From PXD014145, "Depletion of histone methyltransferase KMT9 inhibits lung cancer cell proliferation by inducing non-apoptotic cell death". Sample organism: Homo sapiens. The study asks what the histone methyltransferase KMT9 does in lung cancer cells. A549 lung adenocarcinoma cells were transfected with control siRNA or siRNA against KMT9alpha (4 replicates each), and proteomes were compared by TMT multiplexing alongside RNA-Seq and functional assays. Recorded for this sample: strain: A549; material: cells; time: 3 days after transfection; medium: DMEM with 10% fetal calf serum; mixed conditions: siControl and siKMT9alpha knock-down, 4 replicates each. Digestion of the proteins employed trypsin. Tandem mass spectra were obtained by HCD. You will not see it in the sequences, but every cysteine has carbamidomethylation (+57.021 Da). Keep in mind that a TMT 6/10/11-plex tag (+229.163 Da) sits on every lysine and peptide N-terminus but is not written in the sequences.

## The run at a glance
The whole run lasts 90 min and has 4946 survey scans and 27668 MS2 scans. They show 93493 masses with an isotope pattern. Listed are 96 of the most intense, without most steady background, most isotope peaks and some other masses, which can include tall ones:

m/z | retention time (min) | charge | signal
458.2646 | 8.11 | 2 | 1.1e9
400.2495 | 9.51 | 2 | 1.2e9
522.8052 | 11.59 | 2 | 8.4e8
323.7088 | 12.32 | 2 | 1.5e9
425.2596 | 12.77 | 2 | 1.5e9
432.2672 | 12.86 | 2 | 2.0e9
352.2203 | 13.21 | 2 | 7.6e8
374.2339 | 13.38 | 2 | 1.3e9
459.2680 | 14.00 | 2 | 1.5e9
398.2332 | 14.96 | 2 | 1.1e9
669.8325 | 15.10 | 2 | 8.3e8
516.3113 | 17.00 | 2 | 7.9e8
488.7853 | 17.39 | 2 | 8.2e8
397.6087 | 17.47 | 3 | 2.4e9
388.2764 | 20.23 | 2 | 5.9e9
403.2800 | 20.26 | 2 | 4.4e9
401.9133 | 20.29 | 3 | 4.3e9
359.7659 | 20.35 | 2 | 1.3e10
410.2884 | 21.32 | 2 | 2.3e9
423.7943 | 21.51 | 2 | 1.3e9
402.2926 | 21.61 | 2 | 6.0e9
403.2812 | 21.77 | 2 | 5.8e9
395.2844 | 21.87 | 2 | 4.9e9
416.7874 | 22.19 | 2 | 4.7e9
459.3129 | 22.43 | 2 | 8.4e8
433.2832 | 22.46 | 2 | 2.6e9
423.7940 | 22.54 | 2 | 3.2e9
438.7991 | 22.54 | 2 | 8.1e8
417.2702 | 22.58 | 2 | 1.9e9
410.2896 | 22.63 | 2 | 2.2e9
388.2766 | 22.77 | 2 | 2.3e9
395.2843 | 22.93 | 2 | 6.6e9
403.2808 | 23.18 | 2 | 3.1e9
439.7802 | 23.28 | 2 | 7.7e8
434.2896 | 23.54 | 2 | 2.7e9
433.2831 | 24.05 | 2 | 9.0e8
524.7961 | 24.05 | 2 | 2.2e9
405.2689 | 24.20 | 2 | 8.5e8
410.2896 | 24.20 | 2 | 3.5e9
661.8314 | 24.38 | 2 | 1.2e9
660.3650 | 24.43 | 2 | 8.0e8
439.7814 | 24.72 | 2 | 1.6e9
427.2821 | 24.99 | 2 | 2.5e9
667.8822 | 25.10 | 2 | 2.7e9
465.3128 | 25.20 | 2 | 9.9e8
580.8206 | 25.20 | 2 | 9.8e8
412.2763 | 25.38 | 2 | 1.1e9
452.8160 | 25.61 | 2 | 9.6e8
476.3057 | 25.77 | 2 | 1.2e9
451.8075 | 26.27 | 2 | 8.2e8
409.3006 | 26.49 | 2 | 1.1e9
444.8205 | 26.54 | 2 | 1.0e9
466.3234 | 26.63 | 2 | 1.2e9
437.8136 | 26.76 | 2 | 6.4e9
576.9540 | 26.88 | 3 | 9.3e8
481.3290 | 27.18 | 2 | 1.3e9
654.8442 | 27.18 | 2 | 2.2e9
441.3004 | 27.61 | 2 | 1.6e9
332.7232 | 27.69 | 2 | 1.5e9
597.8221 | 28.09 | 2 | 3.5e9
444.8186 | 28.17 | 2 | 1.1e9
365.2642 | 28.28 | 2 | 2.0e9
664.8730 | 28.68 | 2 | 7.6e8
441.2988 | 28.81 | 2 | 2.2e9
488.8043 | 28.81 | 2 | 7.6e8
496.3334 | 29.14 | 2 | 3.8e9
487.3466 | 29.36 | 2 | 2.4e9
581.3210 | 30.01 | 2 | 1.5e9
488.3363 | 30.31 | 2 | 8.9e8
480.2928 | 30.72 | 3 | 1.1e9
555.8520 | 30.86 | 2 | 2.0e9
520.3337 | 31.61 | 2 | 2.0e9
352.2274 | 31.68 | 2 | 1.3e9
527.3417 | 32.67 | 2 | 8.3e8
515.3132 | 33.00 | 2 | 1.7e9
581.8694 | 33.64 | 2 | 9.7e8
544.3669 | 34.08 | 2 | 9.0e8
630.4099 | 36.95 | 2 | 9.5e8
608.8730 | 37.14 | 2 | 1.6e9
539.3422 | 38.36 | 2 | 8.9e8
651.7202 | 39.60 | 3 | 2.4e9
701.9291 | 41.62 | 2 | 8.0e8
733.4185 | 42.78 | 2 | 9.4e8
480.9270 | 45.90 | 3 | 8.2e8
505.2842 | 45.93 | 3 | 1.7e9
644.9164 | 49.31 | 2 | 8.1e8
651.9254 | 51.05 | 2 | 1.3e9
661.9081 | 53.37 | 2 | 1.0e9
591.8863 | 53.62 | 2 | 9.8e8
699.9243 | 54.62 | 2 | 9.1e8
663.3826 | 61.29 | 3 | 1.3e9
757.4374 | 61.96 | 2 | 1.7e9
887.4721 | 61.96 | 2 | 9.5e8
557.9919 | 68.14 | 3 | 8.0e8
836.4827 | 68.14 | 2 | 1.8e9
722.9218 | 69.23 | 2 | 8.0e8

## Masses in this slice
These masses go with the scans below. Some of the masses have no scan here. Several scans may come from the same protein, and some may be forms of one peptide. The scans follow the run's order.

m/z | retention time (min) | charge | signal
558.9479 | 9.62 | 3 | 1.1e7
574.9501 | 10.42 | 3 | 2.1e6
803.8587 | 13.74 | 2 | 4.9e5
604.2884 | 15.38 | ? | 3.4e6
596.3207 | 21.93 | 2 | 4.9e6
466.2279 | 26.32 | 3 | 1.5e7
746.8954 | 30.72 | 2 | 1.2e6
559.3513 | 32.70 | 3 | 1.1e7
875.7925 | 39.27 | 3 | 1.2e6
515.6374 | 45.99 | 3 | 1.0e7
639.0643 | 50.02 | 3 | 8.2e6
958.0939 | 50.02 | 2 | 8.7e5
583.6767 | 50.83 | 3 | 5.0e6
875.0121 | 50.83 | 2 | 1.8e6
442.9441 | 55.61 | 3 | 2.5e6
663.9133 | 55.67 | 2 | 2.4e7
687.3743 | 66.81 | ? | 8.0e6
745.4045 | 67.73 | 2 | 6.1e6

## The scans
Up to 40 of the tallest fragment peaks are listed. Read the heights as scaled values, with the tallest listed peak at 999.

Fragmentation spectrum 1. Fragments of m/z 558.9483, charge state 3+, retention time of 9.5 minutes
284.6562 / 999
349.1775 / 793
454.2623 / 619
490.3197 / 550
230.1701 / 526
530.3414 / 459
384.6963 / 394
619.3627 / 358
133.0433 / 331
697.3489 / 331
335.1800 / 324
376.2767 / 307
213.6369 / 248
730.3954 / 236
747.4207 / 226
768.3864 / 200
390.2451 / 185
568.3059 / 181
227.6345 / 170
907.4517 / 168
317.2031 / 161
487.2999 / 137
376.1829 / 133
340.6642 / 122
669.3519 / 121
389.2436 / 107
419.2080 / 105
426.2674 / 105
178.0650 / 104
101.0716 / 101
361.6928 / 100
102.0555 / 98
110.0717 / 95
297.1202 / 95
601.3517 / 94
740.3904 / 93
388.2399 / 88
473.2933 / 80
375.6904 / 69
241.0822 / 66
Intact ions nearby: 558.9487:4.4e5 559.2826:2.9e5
Top hit: SHNEACQENK
P(correct): 0.99
Not ruled out: -
Assigned peaks:
284.6562 → b3^2+
349.1775 → b4^2+
454.2623 → b2
490.3197 → y2
230.1701 → cleaved tag
384.6963 → b5^2+
619.3627 → y3
133.0433 → immonium C(cam)
697.3489 → b4
376.2767 → y1
730.3954 → y4-NH3
747.4207 → y4
768.3864 → b5
568.3059 → b3
227.6345 → b2^2+
907.4517 → y5
317.2031 → b1
376.1829 → b5-NH3^2+
340.6642 → b4-NH3^2+
669.3519 → a4
426.2674 → a2
101.0716 → immonium Q
102.0555 → immonium E
110.0717 → immonium H
601.3517 → y3-H2O
740.3904 → a5
473.2933 → y2-NH3
375.6904 → b5-H2O^2+

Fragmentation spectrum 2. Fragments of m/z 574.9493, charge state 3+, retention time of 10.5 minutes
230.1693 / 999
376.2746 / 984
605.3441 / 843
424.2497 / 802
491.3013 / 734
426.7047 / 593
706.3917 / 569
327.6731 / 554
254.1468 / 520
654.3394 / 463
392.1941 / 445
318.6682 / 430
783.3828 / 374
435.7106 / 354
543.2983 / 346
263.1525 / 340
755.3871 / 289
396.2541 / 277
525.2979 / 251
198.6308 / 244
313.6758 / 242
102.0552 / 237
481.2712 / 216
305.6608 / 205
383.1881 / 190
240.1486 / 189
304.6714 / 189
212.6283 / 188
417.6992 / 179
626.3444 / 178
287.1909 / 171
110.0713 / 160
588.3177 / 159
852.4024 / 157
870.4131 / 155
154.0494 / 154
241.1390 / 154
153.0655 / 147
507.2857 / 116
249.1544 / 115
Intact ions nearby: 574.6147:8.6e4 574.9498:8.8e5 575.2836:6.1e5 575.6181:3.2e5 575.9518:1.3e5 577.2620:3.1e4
Top hit: GHTEESM(ox)TNDK
P(correct): 0.99
Not ruled out: -
Assigned peaks:
230.1693 → cleaved tag
376.2746 → y1
605.3441 → y3
424.2497 → b2
491.3013 → y2
426.7047 → b6-H2O^2+
706.3917 → y4
327.6731 → b4^2+
254.1468 → b3-H2O^2+
654.3394 → b4
392.1941 → b5^2+
318.6682 → b4-H2O^2+
783.3828 → b5
435.7106 → b6^2+
263.1525 → b3^2+
755.3871 → a5
396.2541 → a2
525.2979 → b3
102.0552 → immonium E
383.1881 → b5-H2O^2+
212.6283 → b2^2+
626.3444 → a4
287.1909 → b1
110.0713 → immonium H
588.3177 → y3-NH3
852.4024 → b6-H2O
870.4131 → b6
507.2857 → b3-H2O

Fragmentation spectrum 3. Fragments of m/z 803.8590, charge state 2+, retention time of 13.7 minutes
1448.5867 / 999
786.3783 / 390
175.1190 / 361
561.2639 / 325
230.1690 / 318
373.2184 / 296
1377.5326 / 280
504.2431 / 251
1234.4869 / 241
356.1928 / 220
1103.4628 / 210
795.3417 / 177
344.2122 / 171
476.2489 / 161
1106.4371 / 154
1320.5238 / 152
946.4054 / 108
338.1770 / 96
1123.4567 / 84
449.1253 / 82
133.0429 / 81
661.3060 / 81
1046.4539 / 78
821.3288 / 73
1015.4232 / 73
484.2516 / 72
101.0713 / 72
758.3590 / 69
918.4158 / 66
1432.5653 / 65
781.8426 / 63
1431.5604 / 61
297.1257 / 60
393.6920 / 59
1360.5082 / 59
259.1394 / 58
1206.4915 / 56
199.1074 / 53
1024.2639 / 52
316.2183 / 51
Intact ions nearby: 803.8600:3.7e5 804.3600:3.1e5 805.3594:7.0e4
Top hit: GGCGPQCCQPTR
P(correct): 0.99
Not ruled out: -
Assigned peaks:
786.3783 → b6
175.1190 → y1
561.2639 → b4
230.1690 → cleaved tag
373.2184 → y3
504.2431 → b3
1234.4869 → b9
356.1928 → y3-NH3
1103.4628 → y9
795.3417 → prec-NH3^2+
344.2122 → b2
476.2489 → a3
1106.4371 → b8
1320.5238 → y11
946.4054 → b7
449.1253 → internal-QCC
133.0429 → immonium C(cam)
661.3060 → y5
1046.4539 → y8
821.3288 → y6
484.2516 → y4-NH3
101.0713 → immonium Q
918.4158 → a7
259.1394 → y2-NH3
1206.4915 → a9
199.1074 → internal-PT
316.2183 → a2

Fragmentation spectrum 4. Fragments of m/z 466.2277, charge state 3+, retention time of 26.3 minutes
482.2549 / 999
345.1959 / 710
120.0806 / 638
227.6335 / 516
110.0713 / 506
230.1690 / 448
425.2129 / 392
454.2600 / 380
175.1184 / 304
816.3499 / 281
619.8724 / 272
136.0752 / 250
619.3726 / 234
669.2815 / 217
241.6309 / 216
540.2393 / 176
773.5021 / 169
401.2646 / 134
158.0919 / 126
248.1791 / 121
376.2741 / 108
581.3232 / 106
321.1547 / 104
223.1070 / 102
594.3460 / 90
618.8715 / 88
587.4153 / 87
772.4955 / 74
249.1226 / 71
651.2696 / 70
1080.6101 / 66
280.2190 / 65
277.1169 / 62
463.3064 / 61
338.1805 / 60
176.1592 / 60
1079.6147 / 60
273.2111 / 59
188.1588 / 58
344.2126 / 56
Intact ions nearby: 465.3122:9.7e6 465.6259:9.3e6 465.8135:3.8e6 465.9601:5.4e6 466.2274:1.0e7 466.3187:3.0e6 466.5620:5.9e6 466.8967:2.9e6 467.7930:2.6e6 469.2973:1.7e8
Top hit: DHVFEDSYR
P(correct): 0.99
Not ruled out: -
Assigned peaks:
482.2549 → b2
345.1959 → b1
120.0806 → immonium F
110.0713 → immonium H
230.1690 → cleaved tag
425.2129 → y3
454.2600 → a2
175.1184 → y1
816.3499 → y6
136.0752 → immonium Y
669.2815 → y5
241.6309 → b2^2+
540.2393 → y4
158.0919 → y1-NH3
581.3232 → b3
321.1547 → y2-NH3
249.1226 → internal-FE-CO
651.2696 → y5-H2O
277.1169 → internal-FE
338.1805 → y2

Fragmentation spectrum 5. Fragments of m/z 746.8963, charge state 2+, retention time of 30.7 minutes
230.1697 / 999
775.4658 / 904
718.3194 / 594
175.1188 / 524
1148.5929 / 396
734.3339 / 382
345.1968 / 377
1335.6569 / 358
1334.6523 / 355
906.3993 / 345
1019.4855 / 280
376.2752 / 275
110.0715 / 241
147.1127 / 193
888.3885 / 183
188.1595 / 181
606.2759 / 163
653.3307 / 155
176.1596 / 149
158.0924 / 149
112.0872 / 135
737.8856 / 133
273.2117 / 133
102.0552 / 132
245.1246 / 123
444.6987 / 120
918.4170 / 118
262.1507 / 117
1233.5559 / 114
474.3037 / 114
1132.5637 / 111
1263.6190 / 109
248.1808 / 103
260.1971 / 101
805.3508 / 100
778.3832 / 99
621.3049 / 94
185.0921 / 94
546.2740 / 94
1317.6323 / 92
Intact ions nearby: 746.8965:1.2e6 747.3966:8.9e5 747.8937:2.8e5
Top hit: DGGSGN(deam)STIIVSR
P(correct): 0.99
Not ruled out: -
Assigned peaks:
230.1697 → cleaved tag
775.4658 → y7
718.3194 → b6
175.1188 → y1
1148.5929 → y12
345.1968 → b1
906.3993 → b8
1019.4855 → b9
888.3885 → b8-H2O
158.0924 → y1-NH3
112.0872 → immonium R-NH3
737.8856 → prec-H2O^2+
245.1246 → y2-NH3
262.1507 → y2
474.3037 → y4
1132.5637 → b10
805.3508 → b7
546.2740 → b4

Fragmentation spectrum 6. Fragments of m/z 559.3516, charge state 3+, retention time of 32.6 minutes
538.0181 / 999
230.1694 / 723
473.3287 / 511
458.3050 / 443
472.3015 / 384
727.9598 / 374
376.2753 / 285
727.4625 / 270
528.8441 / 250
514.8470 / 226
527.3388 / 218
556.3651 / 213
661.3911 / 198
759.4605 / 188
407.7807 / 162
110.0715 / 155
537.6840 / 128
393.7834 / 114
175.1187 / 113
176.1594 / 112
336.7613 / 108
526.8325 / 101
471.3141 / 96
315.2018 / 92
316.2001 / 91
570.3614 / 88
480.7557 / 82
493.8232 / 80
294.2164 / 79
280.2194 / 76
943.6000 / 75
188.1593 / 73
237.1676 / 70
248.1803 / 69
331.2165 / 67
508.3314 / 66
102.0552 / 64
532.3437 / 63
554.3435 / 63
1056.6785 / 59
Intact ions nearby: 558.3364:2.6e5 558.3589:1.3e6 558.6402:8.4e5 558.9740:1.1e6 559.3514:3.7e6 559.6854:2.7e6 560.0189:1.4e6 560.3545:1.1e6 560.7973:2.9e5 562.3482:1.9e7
Top hit: KINELM(ox)PK
P(correct): 0.99
Not ruled out: -
Assigned peaks:
538.0181 → prec-CH4SO^3+
230.1694 → cleaved tag
473.3287 → y2
472.3015 → b4^2+
376.2753 → y1
528.8441 → b5^2+
556.3651 → y3-CH4SO
407.7807 → b3^2+
294.2164 → b1^2+
943.6000 → b4
237.1676 → y2^2+
102.0552 → immonium E
1056.6785 → b5

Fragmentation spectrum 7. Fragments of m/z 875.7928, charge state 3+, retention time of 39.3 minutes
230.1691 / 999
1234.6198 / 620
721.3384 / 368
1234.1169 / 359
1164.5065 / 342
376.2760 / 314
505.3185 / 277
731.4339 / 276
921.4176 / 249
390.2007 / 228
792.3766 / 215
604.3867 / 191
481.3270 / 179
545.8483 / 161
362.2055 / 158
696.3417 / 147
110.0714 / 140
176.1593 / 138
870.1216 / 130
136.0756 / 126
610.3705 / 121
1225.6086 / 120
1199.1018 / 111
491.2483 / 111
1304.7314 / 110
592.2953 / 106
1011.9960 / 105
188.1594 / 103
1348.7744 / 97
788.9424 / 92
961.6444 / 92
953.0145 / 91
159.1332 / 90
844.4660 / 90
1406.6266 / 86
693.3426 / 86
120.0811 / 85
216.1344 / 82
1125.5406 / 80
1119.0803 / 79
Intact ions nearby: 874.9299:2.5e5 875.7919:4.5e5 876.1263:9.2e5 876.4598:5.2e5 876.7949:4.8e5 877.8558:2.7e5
Top hit: CTTEAEQDIEEEKVEK
P(correct): 0.99
Not ruled out: -
Assigned peaks:
230.1691 → cleaved tag
721.3384 → b4
1164.5065 → b8
376.2760 → y1
505.3185 → y2
731.4339 → y8^2+
921.4176 → b6
390.2007 → b1
792.3766 → b5
604.3867 → y3
481.3270 → y4^2+
545.8483 → y5^2+
362.2055 → a1
870.1216 → prec-NH3^3+
610.3705 → y6^2+
491.2483 → b2
592.2953 → b3
1348.7744 → y7
788.9424 → y9^2+
961.6444 → y4
953.0145 → y12^2+
844.4660 → y10-NH3^2+
1406.6266 → b10
693.3426 → a4
1125.5406 → b15^2+

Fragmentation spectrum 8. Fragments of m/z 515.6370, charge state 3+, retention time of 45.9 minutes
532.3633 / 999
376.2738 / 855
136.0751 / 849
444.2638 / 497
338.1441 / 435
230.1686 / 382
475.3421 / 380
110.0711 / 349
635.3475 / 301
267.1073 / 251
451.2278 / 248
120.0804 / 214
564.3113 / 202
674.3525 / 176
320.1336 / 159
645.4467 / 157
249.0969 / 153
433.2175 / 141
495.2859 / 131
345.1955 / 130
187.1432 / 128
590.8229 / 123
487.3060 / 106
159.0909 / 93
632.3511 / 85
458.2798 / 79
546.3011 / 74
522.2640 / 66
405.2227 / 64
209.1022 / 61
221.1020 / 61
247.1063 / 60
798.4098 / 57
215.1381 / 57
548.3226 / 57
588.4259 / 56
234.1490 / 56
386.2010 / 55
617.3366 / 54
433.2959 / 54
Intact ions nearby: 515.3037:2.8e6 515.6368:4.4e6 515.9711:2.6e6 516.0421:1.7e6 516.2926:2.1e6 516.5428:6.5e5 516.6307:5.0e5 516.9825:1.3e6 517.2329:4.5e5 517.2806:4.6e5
Top hit: QHFEWLVK
P(correct): 0.99
Not ruled out: -
Assigned peaks:
376.2738 → y1
230.1686 → cleaved tag
475.3421 → y2
110.0711 → immonium H
120.0804 → immonium F
495.2859 → b2
159.0909 → immonium W
588.4259 → y3
386.2010 → b4^2+

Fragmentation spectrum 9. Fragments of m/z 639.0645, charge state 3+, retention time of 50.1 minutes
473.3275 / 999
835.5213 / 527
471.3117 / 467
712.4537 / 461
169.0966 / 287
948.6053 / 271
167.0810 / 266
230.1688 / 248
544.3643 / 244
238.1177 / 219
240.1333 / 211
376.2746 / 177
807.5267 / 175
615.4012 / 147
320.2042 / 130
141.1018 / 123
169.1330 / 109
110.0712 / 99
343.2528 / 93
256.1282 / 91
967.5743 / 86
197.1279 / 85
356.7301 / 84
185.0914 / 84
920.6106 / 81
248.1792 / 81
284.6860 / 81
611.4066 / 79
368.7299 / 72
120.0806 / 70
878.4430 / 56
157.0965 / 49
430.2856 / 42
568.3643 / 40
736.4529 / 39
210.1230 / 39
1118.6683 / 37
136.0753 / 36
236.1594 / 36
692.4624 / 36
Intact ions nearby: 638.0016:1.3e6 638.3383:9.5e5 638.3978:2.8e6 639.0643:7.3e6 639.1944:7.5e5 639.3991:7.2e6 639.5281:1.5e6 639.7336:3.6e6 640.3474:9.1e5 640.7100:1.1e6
Top hit: LQPAPVIPSAPAAPK
P(correct): 0.99
Not ruled out: -
Assigned peaks:
473.3275 → y2
835.5213 → b6
471.3117 → b2
712.4537 → y5
169.0966 → internal-PA
948.6053 → b7
167.0810 → internal-PS-H2O
230.1688 → cleaved tag
544.3643 → y3
238.1177 → internal-PSA-H2O
240.1333 → internal-APA
376.2746 → y1
807.5267 → a6
615.4012 → y4
141.1018 → internal-PA-CO
169.1330 → internal-PV-CO
343.2528 → b1
256.1282 → internal-PSA
967.5743 → y8
197.1279 → internal-PV
356.7301 → y5^2+
185.0914 → internal-PS
920.6106 → a7
157.0965 → internal-PS-CO
568.3643 → b3
736.4529 → b5

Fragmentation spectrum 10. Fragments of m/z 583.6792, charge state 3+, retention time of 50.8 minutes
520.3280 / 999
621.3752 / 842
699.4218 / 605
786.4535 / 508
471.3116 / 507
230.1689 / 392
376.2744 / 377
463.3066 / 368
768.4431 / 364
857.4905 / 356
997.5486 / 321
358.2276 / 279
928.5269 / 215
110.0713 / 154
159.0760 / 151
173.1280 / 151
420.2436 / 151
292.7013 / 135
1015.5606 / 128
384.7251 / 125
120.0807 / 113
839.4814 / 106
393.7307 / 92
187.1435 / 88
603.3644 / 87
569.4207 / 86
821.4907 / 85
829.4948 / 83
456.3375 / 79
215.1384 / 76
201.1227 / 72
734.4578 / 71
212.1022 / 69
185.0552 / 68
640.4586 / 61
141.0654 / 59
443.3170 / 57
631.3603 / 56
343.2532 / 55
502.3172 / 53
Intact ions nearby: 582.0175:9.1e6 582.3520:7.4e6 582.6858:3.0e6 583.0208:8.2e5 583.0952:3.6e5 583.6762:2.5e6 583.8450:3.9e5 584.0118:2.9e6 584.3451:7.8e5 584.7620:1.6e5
Top hit: QILDSAASLTGSK
P(correct): 0.99
Not ruled out: -
Assigned peaks:
520.3280 → y3
621.3752 → y4
699.4218 → b4
786.4535 → b5
471.3116 → b2
230.1689 → cleaved tag
376.2744 → y1
463.3066 → y2
768.4431 → b5-H2O
857.4905 → b6
997.5486 → b8-H2O
358.2276 → b1
928.5269 → b7
159.0760 → internal-SA
173.1280 → internal-SL-CO
1015.5606 → b8
839.4814 → b6-H2O
187.1435 → internal-LT-CO
603.3644 → y4-H2O
821.4907 → y6
829.4948 → a6
215.1384 → internal-LT
201.1227 → internal-SL
734.4578 → y5
141.0654 → internal-SA-H2O
443.3170 → a2
502.3172 → y3-H2O

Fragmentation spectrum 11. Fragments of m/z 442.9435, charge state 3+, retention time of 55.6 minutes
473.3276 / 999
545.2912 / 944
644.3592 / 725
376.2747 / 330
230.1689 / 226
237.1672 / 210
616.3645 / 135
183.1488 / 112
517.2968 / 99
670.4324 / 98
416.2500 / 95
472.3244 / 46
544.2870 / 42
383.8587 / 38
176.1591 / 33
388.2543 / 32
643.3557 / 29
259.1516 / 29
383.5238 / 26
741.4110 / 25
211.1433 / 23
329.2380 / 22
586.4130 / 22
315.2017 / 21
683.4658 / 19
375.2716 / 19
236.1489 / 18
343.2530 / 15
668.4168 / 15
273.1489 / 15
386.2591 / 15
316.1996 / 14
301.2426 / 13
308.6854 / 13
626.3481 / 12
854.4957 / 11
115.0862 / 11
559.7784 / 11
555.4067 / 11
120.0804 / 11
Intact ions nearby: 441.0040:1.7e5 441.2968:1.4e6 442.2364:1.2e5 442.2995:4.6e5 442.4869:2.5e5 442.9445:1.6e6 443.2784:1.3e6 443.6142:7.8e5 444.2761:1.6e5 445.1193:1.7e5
Top hit: WEVPLPK
P(correct): 0.99
Not ruled out: -
Assigned peaks:
473.3276 → y2
545.2912 → b2
644.3592 → b3
376.2747 → y1
230.1689 → cleaved tag
237.1672 → y2^2+
616.3645 → a3
183.1488 → internal-PL-CO
517.2968 → a2
416.2500 → b1
388.2543 → a1
741.4110 → b4
211.1433 → internal-PL
586.4130 → y3
683.4658 → y4
626.3481 → b3-H2O
854.4957 → b5

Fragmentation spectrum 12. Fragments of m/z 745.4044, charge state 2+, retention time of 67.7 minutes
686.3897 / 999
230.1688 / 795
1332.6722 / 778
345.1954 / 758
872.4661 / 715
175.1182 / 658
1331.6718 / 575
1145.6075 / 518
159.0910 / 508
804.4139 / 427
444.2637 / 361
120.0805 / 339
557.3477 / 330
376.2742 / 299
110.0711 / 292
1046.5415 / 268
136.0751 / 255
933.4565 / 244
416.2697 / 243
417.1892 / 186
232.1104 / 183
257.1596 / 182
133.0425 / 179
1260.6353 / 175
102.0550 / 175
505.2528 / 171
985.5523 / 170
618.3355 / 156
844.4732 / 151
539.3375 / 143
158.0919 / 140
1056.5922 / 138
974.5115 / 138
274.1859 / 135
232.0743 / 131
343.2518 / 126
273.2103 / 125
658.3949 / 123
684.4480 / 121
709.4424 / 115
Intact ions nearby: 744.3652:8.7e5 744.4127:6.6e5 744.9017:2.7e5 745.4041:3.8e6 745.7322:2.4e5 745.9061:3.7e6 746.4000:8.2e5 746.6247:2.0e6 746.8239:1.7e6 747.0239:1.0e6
Top hit: DVLEWIACVR
P(correct): 0.99
Not ruled out: -
Assigned peaks:
686.3897 → b4
230.1688 → cleaved tag
345.1954 → b1
872.4661 → b5
175.1182 → y1
1145.6075 → y9
159.0910 → immonium W
804.4139 → y6
444.2637 → b2
557.3477 → b3
1046.5415 → y8
933.4565 → y7
416.2697 → a2
417.1892 → y3-NH3
257.1596 → y2-NH3
133.0425 → immonium C(cam)
102.0550 → immonium E
505.2528 → y4
985.5523 → b6
618.3355 → y5
844.4732 → a5
539.3375 → b3-H2O
158.0919 → y1-NH3
1056.5922 → b7
274.1859 → y2
232.0743 → internal-AC
658.3949 → a4

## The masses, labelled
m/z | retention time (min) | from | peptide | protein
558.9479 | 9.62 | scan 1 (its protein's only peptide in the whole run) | SHNEACQENK | LEMD3 (rests on one peptide)
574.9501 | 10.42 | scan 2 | GHTEESM(ox)TNDK | MKI67
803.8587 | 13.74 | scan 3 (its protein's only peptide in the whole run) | GGCGPQCCQPTR | SLIT3 (rests on one peptide)
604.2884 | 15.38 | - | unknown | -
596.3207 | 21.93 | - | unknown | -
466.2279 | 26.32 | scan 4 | DHVFEDSYR | HUWE1
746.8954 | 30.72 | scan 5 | DGGSGN(deam)STIIVSR | HUWE1
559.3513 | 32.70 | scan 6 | KINELM(ox)PK | MANF
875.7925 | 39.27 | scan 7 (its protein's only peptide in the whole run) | CTTEAEQDIEEEKVEK | RELL1 (rests on one peptide)
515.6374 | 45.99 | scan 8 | QHFEWLVK | PREP
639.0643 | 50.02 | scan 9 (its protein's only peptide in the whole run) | LQPAPVIPSAPAAPK | ADAM17 (rests on one peptide)
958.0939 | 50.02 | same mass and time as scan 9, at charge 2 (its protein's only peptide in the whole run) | LQPAPVIPSAPAAPK | ADAM17 (rests on one peptide)
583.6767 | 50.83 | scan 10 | QILDSAASLTGSK | MKI67
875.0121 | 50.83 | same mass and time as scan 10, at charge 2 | QILDSAASLTGSK | MKI67
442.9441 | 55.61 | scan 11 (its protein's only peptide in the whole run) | WEVPLPK | NSA2 (rests on one peptide)
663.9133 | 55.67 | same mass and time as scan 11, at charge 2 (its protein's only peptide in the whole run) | WEVPLPK | NSA2 (rests on one peptide)
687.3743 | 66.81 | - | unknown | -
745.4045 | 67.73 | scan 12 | DVLEWIACVR | PREP

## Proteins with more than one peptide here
- Scans 2 and 10: 2 peptides of Proliferation marker protein Ki-67 (MKI67, P46013). These scans cover residues 1599-1609 and 1682-1694 of its 3256 residues.
- Scans 4 and 5: 2 peptides of E3 ubiquitin-protein ligase HUWE1 (HUWE1, Q7Z6Z7). These scans cover residues 2359-2371 and 4024-4032 of its 4374 residues.
- Scans 8 and 12: 2 peptides of Prolyl endopeptidase (PREP, P48147). These scans cover residues 336-345 and 606-613 of its 710 residues.